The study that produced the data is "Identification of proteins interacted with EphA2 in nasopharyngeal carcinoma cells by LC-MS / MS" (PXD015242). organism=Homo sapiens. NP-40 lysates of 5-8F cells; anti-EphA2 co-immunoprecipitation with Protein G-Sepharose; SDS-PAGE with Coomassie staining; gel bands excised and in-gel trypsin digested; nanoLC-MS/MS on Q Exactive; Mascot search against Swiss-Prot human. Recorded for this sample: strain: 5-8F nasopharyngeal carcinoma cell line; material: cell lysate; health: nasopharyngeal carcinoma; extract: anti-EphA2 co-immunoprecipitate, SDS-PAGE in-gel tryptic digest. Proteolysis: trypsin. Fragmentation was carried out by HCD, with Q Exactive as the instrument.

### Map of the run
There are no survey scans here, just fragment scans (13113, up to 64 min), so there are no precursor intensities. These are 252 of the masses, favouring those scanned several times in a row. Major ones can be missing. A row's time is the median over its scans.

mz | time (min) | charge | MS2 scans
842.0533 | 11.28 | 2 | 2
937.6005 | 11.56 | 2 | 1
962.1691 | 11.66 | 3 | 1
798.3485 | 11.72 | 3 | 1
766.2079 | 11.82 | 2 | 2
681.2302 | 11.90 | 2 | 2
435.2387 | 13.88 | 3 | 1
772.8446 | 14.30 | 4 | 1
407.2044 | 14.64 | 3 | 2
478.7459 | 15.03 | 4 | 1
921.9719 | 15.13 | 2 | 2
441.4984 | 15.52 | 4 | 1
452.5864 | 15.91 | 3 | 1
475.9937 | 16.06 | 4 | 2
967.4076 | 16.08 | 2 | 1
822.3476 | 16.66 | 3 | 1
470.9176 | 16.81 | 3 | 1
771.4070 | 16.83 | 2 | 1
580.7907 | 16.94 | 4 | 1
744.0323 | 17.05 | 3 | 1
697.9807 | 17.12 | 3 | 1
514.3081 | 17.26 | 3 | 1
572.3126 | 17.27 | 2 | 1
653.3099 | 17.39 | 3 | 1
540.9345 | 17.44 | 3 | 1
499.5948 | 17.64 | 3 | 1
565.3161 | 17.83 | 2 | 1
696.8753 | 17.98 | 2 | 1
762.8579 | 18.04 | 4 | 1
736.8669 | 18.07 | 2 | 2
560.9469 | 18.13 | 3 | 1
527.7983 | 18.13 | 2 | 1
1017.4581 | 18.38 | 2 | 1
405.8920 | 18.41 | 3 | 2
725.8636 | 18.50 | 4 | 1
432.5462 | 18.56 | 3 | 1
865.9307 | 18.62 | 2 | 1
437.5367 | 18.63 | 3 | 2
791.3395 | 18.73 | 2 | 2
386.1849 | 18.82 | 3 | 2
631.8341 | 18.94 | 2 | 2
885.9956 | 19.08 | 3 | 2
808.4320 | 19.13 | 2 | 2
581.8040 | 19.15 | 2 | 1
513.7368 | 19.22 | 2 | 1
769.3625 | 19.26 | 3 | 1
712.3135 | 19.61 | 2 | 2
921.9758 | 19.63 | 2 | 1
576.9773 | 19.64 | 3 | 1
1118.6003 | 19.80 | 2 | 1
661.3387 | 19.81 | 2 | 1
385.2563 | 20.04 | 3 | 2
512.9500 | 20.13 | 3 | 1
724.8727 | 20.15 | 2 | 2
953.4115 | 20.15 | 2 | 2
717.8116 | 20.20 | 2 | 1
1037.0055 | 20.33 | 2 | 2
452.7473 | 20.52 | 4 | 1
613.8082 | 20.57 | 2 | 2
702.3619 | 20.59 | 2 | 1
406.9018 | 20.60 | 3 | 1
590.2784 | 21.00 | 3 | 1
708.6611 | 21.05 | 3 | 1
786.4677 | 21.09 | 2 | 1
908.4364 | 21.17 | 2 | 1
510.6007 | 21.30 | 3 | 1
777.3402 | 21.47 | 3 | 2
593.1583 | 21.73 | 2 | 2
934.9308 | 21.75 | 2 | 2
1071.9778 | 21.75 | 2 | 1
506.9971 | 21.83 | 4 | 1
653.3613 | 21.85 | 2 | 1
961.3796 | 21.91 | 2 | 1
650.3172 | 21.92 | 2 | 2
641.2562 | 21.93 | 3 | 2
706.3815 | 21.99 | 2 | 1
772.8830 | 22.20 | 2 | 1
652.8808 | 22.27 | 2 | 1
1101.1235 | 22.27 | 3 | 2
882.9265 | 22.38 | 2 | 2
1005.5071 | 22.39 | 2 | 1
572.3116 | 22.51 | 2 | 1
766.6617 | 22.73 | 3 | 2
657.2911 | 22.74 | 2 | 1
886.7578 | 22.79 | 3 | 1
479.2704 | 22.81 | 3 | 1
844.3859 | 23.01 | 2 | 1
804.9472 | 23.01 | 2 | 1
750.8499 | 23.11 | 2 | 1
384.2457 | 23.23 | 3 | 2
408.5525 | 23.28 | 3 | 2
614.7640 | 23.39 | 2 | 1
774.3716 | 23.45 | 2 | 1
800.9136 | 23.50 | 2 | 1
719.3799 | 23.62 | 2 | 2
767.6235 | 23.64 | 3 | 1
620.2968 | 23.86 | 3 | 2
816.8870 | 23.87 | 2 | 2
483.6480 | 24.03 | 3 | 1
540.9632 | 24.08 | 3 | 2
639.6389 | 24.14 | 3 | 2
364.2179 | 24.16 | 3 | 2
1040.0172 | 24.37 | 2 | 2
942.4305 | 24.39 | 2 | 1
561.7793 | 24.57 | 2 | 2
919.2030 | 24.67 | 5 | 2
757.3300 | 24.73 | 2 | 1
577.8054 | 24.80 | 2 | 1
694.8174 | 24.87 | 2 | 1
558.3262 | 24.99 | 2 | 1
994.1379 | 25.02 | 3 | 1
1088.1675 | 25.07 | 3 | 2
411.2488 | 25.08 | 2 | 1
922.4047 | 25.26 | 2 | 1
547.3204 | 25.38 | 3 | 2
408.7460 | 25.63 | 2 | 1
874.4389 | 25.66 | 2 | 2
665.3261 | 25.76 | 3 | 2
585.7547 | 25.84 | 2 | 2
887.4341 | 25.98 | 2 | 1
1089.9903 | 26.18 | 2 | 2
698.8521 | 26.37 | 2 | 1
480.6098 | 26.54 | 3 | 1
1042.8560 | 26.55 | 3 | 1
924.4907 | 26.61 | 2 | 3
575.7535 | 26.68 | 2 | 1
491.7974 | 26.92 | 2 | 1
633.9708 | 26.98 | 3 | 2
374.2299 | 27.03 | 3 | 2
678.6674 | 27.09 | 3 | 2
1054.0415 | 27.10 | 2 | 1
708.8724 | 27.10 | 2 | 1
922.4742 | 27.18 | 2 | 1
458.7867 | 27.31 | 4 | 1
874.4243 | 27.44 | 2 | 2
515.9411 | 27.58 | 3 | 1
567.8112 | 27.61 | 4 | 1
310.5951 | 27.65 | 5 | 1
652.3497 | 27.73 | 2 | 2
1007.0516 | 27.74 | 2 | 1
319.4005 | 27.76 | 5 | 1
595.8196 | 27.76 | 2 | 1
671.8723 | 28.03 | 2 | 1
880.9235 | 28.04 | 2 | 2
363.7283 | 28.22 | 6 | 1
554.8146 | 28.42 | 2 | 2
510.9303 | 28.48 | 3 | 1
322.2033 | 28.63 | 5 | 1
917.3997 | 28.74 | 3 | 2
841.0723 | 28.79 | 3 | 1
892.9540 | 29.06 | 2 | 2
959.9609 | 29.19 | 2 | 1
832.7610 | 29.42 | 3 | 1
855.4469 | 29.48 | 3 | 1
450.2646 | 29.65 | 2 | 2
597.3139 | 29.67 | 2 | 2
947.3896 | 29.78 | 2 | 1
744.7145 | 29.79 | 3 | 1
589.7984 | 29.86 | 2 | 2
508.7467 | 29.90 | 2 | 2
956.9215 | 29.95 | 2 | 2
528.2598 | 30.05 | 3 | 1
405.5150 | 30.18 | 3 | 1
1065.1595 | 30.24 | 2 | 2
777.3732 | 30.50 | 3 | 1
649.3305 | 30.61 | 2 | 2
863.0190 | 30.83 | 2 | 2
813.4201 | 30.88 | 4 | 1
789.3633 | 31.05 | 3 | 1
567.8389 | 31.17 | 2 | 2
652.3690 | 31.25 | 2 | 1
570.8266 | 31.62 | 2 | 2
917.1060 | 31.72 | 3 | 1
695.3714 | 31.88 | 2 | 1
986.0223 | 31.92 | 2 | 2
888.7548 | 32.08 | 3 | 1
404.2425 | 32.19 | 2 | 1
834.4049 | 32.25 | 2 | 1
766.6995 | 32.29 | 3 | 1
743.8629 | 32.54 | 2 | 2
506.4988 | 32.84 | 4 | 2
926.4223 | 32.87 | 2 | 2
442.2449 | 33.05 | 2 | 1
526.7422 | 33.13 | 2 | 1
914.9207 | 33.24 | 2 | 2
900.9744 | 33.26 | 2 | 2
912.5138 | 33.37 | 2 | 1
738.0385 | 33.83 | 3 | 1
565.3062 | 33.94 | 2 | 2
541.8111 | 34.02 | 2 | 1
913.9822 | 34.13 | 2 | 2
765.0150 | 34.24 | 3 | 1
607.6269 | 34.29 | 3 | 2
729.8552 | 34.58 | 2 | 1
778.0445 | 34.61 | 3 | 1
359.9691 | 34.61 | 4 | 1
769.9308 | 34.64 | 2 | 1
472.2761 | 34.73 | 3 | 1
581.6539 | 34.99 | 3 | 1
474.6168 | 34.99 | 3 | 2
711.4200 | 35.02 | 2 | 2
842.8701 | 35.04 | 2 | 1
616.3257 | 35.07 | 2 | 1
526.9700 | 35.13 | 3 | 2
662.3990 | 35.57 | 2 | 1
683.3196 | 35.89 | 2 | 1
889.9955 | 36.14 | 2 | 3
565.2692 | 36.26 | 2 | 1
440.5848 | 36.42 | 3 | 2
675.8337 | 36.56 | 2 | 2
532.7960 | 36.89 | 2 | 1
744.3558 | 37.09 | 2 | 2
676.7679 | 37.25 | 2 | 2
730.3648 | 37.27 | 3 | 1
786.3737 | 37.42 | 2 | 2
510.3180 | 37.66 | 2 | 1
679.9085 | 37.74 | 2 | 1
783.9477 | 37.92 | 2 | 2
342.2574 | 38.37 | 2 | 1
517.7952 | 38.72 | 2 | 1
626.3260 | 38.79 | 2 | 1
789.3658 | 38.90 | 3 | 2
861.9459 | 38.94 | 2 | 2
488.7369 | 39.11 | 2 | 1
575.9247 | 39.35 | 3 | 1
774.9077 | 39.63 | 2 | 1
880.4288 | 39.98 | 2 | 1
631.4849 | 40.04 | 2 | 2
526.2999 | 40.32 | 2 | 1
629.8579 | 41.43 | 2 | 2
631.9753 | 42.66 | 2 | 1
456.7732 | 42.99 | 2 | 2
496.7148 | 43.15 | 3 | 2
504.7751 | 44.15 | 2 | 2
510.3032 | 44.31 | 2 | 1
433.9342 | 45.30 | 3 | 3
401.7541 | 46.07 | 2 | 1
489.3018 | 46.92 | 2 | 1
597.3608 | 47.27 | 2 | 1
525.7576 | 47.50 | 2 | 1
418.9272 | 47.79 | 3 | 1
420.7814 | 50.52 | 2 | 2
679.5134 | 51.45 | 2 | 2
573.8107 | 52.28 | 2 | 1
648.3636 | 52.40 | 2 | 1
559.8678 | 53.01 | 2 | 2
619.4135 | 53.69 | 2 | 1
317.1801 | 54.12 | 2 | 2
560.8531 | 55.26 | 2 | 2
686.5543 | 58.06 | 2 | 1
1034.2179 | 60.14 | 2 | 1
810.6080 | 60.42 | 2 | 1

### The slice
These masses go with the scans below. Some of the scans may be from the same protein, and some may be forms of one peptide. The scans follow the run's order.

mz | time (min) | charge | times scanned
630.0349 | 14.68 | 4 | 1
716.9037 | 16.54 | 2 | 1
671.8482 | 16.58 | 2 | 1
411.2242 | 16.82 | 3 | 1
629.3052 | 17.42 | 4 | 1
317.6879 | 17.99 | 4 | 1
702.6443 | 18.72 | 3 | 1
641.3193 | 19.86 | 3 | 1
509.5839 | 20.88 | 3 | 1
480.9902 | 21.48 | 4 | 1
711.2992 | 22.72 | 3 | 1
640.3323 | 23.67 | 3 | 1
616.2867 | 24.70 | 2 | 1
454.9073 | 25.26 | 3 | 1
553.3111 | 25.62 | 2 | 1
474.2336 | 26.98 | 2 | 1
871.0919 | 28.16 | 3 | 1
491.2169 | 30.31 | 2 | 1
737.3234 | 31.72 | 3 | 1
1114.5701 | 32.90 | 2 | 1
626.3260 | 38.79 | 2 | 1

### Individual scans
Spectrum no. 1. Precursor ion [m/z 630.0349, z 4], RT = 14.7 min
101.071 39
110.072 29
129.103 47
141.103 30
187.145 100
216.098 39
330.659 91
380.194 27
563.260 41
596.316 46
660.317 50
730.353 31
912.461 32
ID: KSEDGTPAEDGTPAATGGSQPPSM[+15.9949]GR
Posterior probability: 0.60
Source protein: Myb-binding protein 1A (MYBBP1A, Q9BQG0), if the peptide is right
Fragment assignments: imm Q at 101.071, internal-TGG at 216.098, y6++ at 330.659, y5 at 563.260, y6-CH4SO at 596.316, y6 at 660.317

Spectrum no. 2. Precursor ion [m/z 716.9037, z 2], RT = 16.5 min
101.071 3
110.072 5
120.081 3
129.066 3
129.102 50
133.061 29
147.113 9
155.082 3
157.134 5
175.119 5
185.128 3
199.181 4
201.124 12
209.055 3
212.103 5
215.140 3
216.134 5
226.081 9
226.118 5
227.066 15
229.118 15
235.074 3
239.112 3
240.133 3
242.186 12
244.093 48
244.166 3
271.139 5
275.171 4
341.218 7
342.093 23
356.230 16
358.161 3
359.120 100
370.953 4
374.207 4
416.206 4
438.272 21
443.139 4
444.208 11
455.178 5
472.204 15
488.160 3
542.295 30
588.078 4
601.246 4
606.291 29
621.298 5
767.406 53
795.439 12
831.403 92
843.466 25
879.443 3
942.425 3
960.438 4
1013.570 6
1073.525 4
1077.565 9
ID: LKNPNAPM[+15.9949]LPPPK
Posterior probability: 0.90
Source protein: U2 snRNP-associated SURP motif-containing protein (U2SURP, O15042)
Fragment assignments: y1-H2O at 129.102, y1 at 147.113, b2 at 242.186, y2 at 244.166, y3 at 341.218, b3 at 356.230, y4 at 438.272, y7 at 795.439, y10-CH4SO at 1013.570, y10 at 1077.565

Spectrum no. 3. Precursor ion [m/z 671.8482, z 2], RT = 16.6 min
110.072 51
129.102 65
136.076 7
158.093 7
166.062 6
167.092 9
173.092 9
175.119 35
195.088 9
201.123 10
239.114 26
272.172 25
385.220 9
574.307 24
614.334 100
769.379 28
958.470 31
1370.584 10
ID: DLRPATDYHVR
Posterior probability: 0.90
Source protein: Fibronectin type III domain-containing protein 3B (FNDC3B, Q53EP0)
Fragment assignments: imm H at 110.072, imm Y at 136.076, y1-NH3 at 158.093, internal-AT at 173.092, y1 at 175.119, a2 at 201.123, b3 at 385.220, y4 at 574.307, y10++ at 614.334, b7 at 769.379, y8 at 958.470

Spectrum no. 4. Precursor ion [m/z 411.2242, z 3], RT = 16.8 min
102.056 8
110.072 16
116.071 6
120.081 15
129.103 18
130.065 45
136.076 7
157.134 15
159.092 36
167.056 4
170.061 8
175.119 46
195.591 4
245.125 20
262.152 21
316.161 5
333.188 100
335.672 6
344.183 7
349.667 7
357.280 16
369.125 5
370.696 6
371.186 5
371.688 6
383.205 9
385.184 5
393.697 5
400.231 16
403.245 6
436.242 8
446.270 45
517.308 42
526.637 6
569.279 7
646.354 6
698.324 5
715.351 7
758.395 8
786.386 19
ID: KRDWEAIASR
Posterior probability: 0.99
Source protein: YLP motif-containing protein 1 (YLPM1, P49750)
Fragment assignments: imm E at 102.056, imm W at 159.092, y1 at 175.119, y2-NH3 at 245.125, y2 at 262.152, y3-NH3 at 316.161, y3 at 333.188, b5-NH3++ at 349.667, b3-NH3 at 383.205, b6-NH3++ at 385.184, b6++ at 393.697, b3 at 400.231, y4 at 446.270, y5 at 517.308, b4-NH3 at 569.279, y6 at 646.354, b5-NH3 at 698.324, b5 at 715.351, a6 at 758.395, b6 at 786.386

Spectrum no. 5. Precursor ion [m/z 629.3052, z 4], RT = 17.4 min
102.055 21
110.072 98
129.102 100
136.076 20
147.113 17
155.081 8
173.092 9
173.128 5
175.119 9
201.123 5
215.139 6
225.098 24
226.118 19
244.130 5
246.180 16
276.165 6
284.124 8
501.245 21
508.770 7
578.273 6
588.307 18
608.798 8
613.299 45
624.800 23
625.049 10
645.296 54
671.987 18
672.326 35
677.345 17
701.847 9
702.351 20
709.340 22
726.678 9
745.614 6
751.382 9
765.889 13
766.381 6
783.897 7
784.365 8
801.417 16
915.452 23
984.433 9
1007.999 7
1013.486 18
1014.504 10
ID: HSIYPGEEAIKPC[+57.0215]RPM[+15.9949]TNNAGR
Posterior probability: 0.90
Source protein: Ribonuclease 3 (DROSHA, Q9NRR4)
Fragment assignments: imm E at 102.055, imm H at 110.072, imm Y at 136.076, internal-PG at 155.081, internal-SI-CO at 173.128, y1 at 175.119, internal-SI at 201.123, b2 at 225.098, internal-PGE at 284.124, b4 at 501.245, y11-CH4SO++ at 613.299, precursor-H2O++++ at 624.800, precursor-NH3++++ at 625.049, y11++ at 645.296, y18+++ at 671.987, y18+++ 13C at 672.326, y12-CH4SO++ at 677.345, y12++ at 709.340, y13++ at 765.889, b7 at 784.365, y14++ at 801.417, b9 at 984.433, y9-H2O at 1014.504

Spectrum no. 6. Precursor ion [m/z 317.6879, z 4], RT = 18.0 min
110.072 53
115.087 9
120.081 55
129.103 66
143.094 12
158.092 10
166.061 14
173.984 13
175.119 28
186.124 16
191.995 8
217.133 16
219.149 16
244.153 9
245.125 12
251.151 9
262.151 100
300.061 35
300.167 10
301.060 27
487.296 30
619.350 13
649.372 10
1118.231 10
ID: GKNVIHPFLSR
Posterior probability: 0.99
Source protein: Valine--tRNA ligase (VARS1, P26640)
Fragment assignments: imm H at 110.072, imm F at 120.081, y1-NH3 at 158.092, y1 at 175.119, b2 at 186.124, b6+++ at 217.133, y2-NH3 at 245.125, internal-IH at 251.151, y2 at 262.151, b3 at 300.167, y5 at 619.350, b6 at 649.372

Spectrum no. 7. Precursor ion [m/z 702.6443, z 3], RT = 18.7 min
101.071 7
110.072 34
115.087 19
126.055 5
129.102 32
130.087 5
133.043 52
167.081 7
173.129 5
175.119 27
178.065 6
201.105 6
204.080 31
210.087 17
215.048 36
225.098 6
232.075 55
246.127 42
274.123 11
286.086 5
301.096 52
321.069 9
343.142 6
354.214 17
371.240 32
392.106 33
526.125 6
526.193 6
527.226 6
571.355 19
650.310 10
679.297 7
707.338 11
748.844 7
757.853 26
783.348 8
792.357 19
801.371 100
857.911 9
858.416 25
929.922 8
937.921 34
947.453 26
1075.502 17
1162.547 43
ID: AC[+57.0215]C[+57.0215]ISTGGHSQC[+57.0215]SESLPVR
Posterior probability: 0.99
Source protein: Fibronectin type III domain-containing protein 3B (FNDC3B, Q53EP0)
Fragment assignments: imm Q at 101.071, imm H at 110.072, imm C(cam) at 133.043, y1 at 175.119, a2 at 204.080, internal-HS at 225.098, b2 at 232.075, internal-C[+57.0215]I-CO at 246.127, internal-C[+57.0215]I at 274.123, internal-C[+57.0215]C[+57.0215] at 321.069, y3-NH3 at 354.214, y3 at 371.240, b3 at 392.106, y5 at 571.355, y11++ at 650.310, y13++ at 707.338, y14-H2O++ at 748.844, y14++ at 757.853, y15-H2O++ at 792.357, y15++ at 801.371, y16++ at 857.911, y17++ at 937.921, y8 at 947.453, y10 at 1162.547

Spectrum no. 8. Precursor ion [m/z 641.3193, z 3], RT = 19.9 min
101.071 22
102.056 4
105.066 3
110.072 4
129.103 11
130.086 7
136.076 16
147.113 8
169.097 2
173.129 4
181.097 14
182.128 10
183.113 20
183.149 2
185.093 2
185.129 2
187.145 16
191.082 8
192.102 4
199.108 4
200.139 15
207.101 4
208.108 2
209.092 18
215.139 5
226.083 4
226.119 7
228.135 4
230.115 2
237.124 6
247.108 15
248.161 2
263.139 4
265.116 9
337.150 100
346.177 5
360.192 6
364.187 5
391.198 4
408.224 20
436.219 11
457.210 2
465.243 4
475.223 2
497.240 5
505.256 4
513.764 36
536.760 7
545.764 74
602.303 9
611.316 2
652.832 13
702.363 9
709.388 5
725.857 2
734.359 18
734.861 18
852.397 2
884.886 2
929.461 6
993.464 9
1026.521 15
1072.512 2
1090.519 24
ID: EPQVYTLPPSREEM[+15.9949]TK via the M+1 peak
Posterior probability: 0.90
Source protein: Immunoglobulin heavy constant gamma 2 (IGHG2, P01859) (or a close relative)
Fragment assignments: imm Q at 101.071, a1 at 102.056, y1-H2O at 129.103, y1-NH3 at 130.086, imm Y at 136.076, y1 at 147.113, internal-PS at 185.093, internal-TL-CO at 187.145, a2 at 199.108, internal-QV-CO at 200.139, b2-H2O at 209.092, internal-TL at 215.139, internal-PQ at 226.119, internal-QV at 228.135, internal-YT-CO at 237.124, internal-YT-H2O at 247.108, y2 at 248.161, internal-VY at 263.139, internal-YT at 265.116, b3-H2O at 337.150, internal-VYT-H2O at 346.177, internal-VYT at 364.187, internal-QVY at 391.198, b4-H2O at 436.219, y8++ at 497.240, y9-CH4SO++ at 513.764, y9-H2O++ at 536.760, y9++ at 545.764, y10++ at 602.303, y11++ at 652.832, y12-CH4SO++ at 702.363, y12-NH3++ at 725.857, y12++ at 734.359, y12++ 13C at 734.861, y8 at 993.464, y9-CH4SO at 1026.521, y9-H2O at 1072.512, y9 at 1090.519

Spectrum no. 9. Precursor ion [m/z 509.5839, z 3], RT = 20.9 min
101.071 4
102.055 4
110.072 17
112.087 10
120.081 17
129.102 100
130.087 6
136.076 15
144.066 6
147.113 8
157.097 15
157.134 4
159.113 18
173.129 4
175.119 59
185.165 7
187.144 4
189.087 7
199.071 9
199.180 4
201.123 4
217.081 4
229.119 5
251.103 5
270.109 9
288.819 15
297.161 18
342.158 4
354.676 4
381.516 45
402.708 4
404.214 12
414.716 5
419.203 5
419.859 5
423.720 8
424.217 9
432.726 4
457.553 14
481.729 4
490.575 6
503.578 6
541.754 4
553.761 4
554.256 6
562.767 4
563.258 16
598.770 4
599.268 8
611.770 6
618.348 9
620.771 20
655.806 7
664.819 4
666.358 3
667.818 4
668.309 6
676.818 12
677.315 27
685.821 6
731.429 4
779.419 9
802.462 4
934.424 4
ID: GVIDYDRDRFDR
Posterior probability: 0.90
Source protein: YLP motif-containing protein 1 (YLPM1, P49750)
Fragment assignments: imm R-NH3 at 112.087, imm F at 120.081, a2 at 129.102, imm Y at 136.076, b2 at 157.097, y1 at 175.119, internal-ID-CO at 201.123, internal-ID at 229.119, y4++ at 297.161, y5++ at 354.676, y3-H2O at 419.203, y9+++ at 419.859, y6-H2O++ at 423.720, y6-H2O++ 13C at 424.217, y6++ at 432.726, y10+++ at 457.553, y7-NH3++ at 481.729, y11+++ at 490.575, precursor-H2O+++ at 503.578, y8-H2O++ at 562.767, y8-NH3++ at 563.258, y9-NH3++ at 620.771, b11-NH3++ at 668.309, b11++ at 676.818, y10-NH3++ at 677.315, y10++ at 685.821, b8 at 934.424

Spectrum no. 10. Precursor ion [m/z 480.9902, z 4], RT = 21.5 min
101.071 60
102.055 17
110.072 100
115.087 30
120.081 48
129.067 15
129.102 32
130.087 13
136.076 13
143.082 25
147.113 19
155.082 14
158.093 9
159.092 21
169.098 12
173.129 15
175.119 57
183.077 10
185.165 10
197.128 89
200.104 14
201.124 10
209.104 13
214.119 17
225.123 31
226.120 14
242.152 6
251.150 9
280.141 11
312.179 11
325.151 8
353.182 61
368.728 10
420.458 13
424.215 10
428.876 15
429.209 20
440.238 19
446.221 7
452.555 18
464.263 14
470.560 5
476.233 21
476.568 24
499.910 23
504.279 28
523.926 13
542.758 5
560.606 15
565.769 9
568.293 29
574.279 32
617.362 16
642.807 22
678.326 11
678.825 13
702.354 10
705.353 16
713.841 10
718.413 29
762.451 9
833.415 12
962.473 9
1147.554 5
ID: [-17.0265]-QLQAAAAHWQQHQQHR
Posterior probability: 0.99
Source protein: YLP motif-containing protein 1 (YLPM1, P49750)
Fragment assignments: imm Q at 101.071, imm H at 110.072, internal-AA-CO at 115.087, internal-AA at 143.082, y1-NH3 at 158.093, imm W at 159.092, y1 at 175.119, a2 at 197.128, internal-QA at 200.104, internal-AH at 209.104, internal-AAA at 214.119, b2 at 225.123, internal-LQ at 242.152, internal-AAH at 280.141, y2 at 312.179, b3 at 353.182, b4 at 424.215, y9+++ at 428.876, y9+++ 13C at 429.209, y3 at 440.238, y10+++ at 452.555, y11+++ at 476.233, y11+++ 13C at 476.568, y12+++ at 499.910, y8-NH3++ at 565.769, y4 at 568.293, y8++ at 574.279, y9++ at 642.807, y10++ at 678.326, y10++ 13C at 678.825, y5 at 705.353, y11++ at 713.841, y6 at 833.415, y8 at 1147.554

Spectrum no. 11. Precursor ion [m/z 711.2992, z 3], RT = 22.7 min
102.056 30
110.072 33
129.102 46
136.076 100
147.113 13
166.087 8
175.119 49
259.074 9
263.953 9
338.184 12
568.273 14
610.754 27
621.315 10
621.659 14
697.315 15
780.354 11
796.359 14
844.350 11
ID: KVM[+15.9949]EYEYEAEM[+15.9949]EETYR
Posterior probability: 0.90
Source protein: YLP motif-containing protein 1 (YLPM1, P49750)
Fragment assignments: imm E at 102.056, imm Y at 136.076, y1 at 175.119, y2 at 338.184, y4 at 568.273, y5 at 697.315, y6-CH4SO at 780.354, b6 at 796.359, y6 at 844.350

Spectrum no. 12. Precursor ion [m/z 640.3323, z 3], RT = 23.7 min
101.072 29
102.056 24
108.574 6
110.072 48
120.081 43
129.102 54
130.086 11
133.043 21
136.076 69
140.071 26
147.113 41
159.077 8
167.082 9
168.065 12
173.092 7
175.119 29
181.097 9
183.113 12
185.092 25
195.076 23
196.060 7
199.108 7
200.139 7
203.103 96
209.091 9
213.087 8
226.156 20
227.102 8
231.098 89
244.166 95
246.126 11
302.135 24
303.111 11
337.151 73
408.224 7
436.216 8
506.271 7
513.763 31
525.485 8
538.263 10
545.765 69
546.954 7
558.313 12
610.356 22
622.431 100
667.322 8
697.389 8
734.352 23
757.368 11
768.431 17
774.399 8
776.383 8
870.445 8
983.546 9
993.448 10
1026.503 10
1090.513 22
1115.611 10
ID: TEAAC[+57.0215]LSAPHLASPPATPK
Posterior probability: 0.90
Source protein: Transcription factor Gibbin (AHDC1, Q5TGY3)
Fragment assignments: imm E at 102.056, imm H at 110.072, y1-H2O at 129.102, y1-NH3 at 130.086, imm C(cam) at 133.043, y1 at 147.113, a2 at 203.103, b2-H2O at 213.087, y2-H2O at 226.156, b2 at 231.098, y2 at 244.166, b3 at 302.135, internal-AAC[+57.0215] at 303.111, internal-PHLAS at 506.271, y11++ at 558.313, y6 at 610.356, y7 at 697.389, y8 at 768.431

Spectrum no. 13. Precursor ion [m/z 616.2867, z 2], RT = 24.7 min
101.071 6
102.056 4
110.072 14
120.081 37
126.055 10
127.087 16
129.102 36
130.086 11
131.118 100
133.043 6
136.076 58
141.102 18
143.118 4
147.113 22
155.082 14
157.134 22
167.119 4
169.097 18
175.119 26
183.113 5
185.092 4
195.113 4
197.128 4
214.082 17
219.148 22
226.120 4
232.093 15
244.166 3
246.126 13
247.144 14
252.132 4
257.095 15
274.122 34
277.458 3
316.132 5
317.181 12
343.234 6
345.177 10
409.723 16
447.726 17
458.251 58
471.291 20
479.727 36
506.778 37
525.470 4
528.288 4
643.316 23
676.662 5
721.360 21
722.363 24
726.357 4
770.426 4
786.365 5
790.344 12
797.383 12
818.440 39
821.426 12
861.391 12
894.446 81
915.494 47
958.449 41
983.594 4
ID: LC[+57.0215]PAM[+15.9949]GYTFR
Posterior probability: 0.99
Source protein: Fibronectin type III domain-containing protein 3B (FNDC3B, Q53EP0)
Fragment assignments: imm F at 120.081, imm C(cam) at 133.043, imm Y at 136.076, y1 at 175.119, a2 at 246.126, b2 at 274.122, internal-PAM[+15.9949] at 316.132, y8-CH4SO++ at 447.726, y8++ at 479.727, y5 at 643.316, y6-CH4SO at 726.357, y7 at 861.391, y8-CH4SO at 894.446, y8 at 958.449

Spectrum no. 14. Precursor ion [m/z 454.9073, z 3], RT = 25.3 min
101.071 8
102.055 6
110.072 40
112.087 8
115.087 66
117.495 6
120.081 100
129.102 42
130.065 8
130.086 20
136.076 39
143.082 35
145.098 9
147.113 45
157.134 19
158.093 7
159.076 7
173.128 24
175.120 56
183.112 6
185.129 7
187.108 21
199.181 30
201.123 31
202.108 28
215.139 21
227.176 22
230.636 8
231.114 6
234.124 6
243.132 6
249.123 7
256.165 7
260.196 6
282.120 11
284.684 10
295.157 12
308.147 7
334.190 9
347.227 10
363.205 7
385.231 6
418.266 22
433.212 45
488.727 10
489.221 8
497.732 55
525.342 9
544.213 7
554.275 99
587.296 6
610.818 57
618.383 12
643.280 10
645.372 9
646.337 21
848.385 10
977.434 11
ID: AALLEFEERER
Posterior probability: 0.99
Source protein: RNA-binding protein 33 (RBM33, Q96EV2)
Fragment assignments: imm E at 102.055, imm R-NH3 at 112.087, a2 at 115.087, imm F at 120.081, b2 at 143.082, internal-AL-CO at 157.134, y1-NH3 at 158.093, y1 at 175.120, internal-AL at 185.129, internal-LL-CO at 199.181, internal-LE-CO at 215.139, internal-LL at 227.176, y3++ at 230.636, internal-LE at 243.132, b3 at 256.165, y4++ at 295.157, y6++ at 433.212, y7-H2O++ at 488.727, y7-NH3++ at 489.221, y7++ at 497.732, y8++ at 554.275, y9++ at 610.818, y10++ at 646.337, y6-NH3 at 848.385, y7-NH3 at 977.434

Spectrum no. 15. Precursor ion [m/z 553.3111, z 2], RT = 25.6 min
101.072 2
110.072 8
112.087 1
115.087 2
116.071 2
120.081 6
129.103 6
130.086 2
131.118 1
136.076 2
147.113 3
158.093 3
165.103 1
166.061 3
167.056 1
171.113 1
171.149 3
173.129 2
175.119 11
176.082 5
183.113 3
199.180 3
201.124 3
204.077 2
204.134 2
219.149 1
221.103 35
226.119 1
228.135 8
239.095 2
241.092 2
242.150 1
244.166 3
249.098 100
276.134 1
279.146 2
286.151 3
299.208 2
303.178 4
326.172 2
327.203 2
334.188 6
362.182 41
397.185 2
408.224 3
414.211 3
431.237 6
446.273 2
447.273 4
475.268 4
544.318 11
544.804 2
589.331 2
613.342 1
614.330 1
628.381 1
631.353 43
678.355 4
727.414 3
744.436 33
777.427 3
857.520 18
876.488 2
ID: [-17.0265]-QHLLSLQQR
Posterior probability: 0.99
Source protein: YLP motif-containing protein 1 (YLPM1, P49750)
Fragment assignments: imm Q at 101.072, imm H at 110.072, imm R-NH3 at 112.087, y1-NH3 at 158.093, internal-LS-CO at 173.129, y1 at 175.119, internal-LS-H2O at 183.113, internal-LS at 201.124, a2 at 221.103, internal-LQ at 242.150, b2 at 249.098, y2-NH3 at 286.151, y2 at 303.178, a3 at 334.188, b3 at 362.182, y3-NH3 at 414.211, y3 at 431.237, a4 at 447.273, b4 at 475.268, y4 at 544.318, y5-H2O at 613.342, y5-NH3 at 614.330, y5 at 631.353, y6-NH3 at 727.414, y6 at 744.436, y7 at 857.520

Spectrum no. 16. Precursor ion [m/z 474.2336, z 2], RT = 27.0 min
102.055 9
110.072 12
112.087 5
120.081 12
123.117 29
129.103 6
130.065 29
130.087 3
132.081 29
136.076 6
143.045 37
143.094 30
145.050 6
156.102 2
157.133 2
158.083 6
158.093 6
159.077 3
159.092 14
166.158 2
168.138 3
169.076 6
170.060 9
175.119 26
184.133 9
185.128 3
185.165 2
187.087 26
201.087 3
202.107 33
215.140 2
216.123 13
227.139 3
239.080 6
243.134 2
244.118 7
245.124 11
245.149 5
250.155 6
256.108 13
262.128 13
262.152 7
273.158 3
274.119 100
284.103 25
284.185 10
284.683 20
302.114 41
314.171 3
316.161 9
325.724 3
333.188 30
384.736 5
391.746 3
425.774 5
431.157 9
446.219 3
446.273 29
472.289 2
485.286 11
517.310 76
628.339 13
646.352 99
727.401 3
Relative to scan 4, this peptide measures about 284.20 Da lighter. Shared peaks include scan 4's y1, y2, y3, y4, y5 and y6. Shifted by that mass: scan 4's b5 to 431.157 (b3 here).
ID: DWEAIASR
Posterior probability: 0.99
Source protein: YLP motif-containing protein 1 (YLPM1, P49750)
Fragment assignments: imm E at 102.055, imm R-NH3 at 112.087, internal-AI-CO at 157.133, y1-NH3 at 158.093, internal-AS at 159.077, imm W at 159.092, y1 at 175.119, internal-AI at 185.128, internal-EA at 201.087, y2-NH3 at 245.124, y5-H2O++ at 250.155, y2 at 262.152, a2 at 274.119, b2-H2O at 284.103, b2 at 302.114, internal-EAI at 314.171, y3-NH3 at 316.161, y3 at 333.188, b3 at 431.157, y4 at 446.273, y5 at 517.310, y6-H2O at 628.339, y6 at 646.352

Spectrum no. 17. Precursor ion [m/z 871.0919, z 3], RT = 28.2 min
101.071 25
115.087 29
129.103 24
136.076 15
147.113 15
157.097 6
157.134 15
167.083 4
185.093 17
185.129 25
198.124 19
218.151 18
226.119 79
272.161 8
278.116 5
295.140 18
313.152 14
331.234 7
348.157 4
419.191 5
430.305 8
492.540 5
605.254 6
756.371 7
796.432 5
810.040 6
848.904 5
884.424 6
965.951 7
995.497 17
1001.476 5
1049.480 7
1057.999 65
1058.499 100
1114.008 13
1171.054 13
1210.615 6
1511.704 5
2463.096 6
ID: LASPQPSYAADANDSKAEYSDVLAK
Posterior probability: 0.99
Source protein: Transcription factor Gibbin (AHDC1, Q5TGY3)
Fragment assignments: imm Q at 101.071, y1-H2O at 129.103, imm Y at 136.076, y1 at 147.113, a2 at 157.134, b2 at 185.129, y2 at 218.151, b3 at 272.161, internal-SPQ-H2O at 295.140, internal-SPQ at 313.152, y3 at 331.234, internal-PSY at 348.157, internal-PSYA at 419.191, y4 at 430.305, internal-PSYAAD at 605.254, y16++ at 848.904, y17++ at 884.424, y18++ at 965.951, y9 at 995.497, y20-NH3++ at 1049.480, y20++ at 1057.999, y20++ 13C at 1058.499

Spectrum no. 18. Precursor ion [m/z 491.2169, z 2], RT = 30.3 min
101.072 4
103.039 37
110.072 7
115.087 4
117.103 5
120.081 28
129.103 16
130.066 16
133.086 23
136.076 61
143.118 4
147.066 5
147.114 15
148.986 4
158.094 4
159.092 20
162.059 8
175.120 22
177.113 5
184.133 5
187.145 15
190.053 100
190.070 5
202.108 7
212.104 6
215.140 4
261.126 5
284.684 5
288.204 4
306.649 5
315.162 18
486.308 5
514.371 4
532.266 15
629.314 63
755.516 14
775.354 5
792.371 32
ID: [+42.0106]-M[+15.9949]YPNWGR
Posterior probability: 0.95
Source protein: YLP motif-containing protein 1 (YLPM1, P49750)
Fragment assignments: imm Y at 136.076, y1-NH3 at 158.094, imm W at 159.092, a1 at 162.059, y1 at 175.120, b1 at 190.053, internal-PN at 212.104, internal-YP at 261.126, y5-NH3++ at 306.649, y5++ at 315.162, y4 at 532.266, y5 at 629.314, y6-NH3 at 775.354, y6 at 792.371

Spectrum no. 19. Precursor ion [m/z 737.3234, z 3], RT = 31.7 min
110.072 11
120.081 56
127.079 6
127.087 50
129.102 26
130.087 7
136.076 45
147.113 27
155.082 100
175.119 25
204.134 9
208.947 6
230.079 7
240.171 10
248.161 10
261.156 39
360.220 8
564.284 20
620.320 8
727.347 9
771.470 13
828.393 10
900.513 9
ID: GPIPGYGSGFSSGGM[+15.9949]DYGM[+15.9949]VGGK
Posterior probability: 0.90
Source protein: Trinucleotide repeat-containing gene 6B protein (TNRC6B, Q9UPQ9)
Fragment assignments: imm F at 120.081, a2 at 127.087, y1-H2O at 129.102, y1-NH3 at 130.087, imm Y at 136.076, y1 at 147.113, b2 at 155.082, y2 at 204.134, a3 at 240.171, y3 at 261.156, y4 at 360.220, y6 at 564.284, y7 at 727.347

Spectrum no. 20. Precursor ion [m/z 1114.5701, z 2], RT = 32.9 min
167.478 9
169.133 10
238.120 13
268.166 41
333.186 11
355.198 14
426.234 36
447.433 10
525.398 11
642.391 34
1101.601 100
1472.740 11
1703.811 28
ID: ASPVAVGSSGAGADPSFQPVLSAR
Posterior probability: 0.90
Source protein: Transcription factor Gibbin (AHDC1, Q5TGY3)
Fragment assignments: b3-H2O at 238.120, internal-PVA at 268.166, y3 at 333.186, b4 at 355.198, b5 at 426.234, y6 at 642.391, y10 at 1101.601, y15 at 1472.740, y18 at 1703.811

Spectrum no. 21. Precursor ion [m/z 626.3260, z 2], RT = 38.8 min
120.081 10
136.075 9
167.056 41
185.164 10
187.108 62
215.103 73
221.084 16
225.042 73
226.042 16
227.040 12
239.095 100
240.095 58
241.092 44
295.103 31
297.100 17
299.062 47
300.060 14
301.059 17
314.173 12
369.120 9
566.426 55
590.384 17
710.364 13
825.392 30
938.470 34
ID: none found

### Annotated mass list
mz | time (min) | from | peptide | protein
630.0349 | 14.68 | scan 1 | KSEDGTPAEDGTPAATGGSQPPSM[+15.9949]GR (uncertain) | MYBBP1A, if the peptide is right
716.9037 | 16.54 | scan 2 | LKNPNAPM[+15.9949]LPPPK | U2SURP
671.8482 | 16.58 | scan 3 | DLRPATDYHVR | FNDC3B
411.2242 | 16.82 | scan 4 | KRDWEAIASR | YLPM1
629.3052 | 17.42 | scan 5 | HSIYPGEEAIKPC[+57.0215]RPM[+15.9949]TNNAGR | DROSHA
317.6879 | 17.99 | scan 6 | GKNVIHPFLSR | VARS1
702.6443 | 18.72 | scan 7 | AC[+57.0215]C[+57.0215]ISTGGHSQC[+57.0215]SESLPVR | FNDC3B
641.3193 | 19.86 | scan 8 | EPQVYTLPPSREEM[+15.9949]TK via the M+1 peak | IGHG2 (or a close relative)
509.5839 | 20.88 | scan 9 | GVIDYDRDRFDR | YLPM1
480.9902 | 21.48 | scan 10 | [-17.0265]-QLQAAAAHWQQHQQHR | YLPM1
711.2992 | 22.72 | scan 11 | KVM[+15.9949]EYEYEAEM[+15.9949]EETYR | YLPM1
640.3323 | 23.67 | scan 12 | TEAAC[+57.0215]LSAPHLASPPATPK | AHDC1
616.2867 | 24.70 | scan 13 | LC[+57.0215]PAM[+15.9949]GYTFR | FNDC3B
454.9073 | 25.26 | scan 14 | AALLEFEERER | RBM33
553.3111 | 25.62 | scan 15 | [-17.0265]-QHLLSLQQR | YLPM1
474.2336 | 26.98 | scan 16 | DWEAIASR | YLPM1
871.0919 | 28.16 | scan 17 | LASPQPSYAADANDSKAEYSDVLAK | AHDC1
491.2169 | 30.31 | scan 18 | [+42.0106]-M[+15.9949]YPNWGR | YLPM1
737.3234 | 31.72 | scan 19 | GPIPGYGSGFSSGGM[+15.9949]DYGM[+15.9949]VGGK | TNRC6B
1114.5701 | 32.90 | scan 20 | ASPVAVGSSGAGADPSFQPVLSAR | AHDC1
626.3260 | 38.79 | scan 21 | no label | -

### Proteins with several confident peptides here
- Scans 3, 7 and 13: 3 peptides of Fibronectin type III domain-containing protein 3B (FNDC3B, Q53EP0). These scans cover residues 344-354, 441-450 and 647-665 of its 1204 residues.
- Scans 4, 9, 10, 11, 15, 16 and 18: 7 peptides of YLP motif-containing protein 1 (YLPM1, P49750). These scans cover residues 1-7, 300-308, 382-397, 1724-1735, 1895-1910 and 2067-2076 of its 2146 residues.
- Scans 12, 17 and 20: 3 peptides of Transcription factor Gibbin (AHDC1, Q5TGY3). These scans cover residues 594-618, 895-918 and 1495-1513 of its 1603 residues.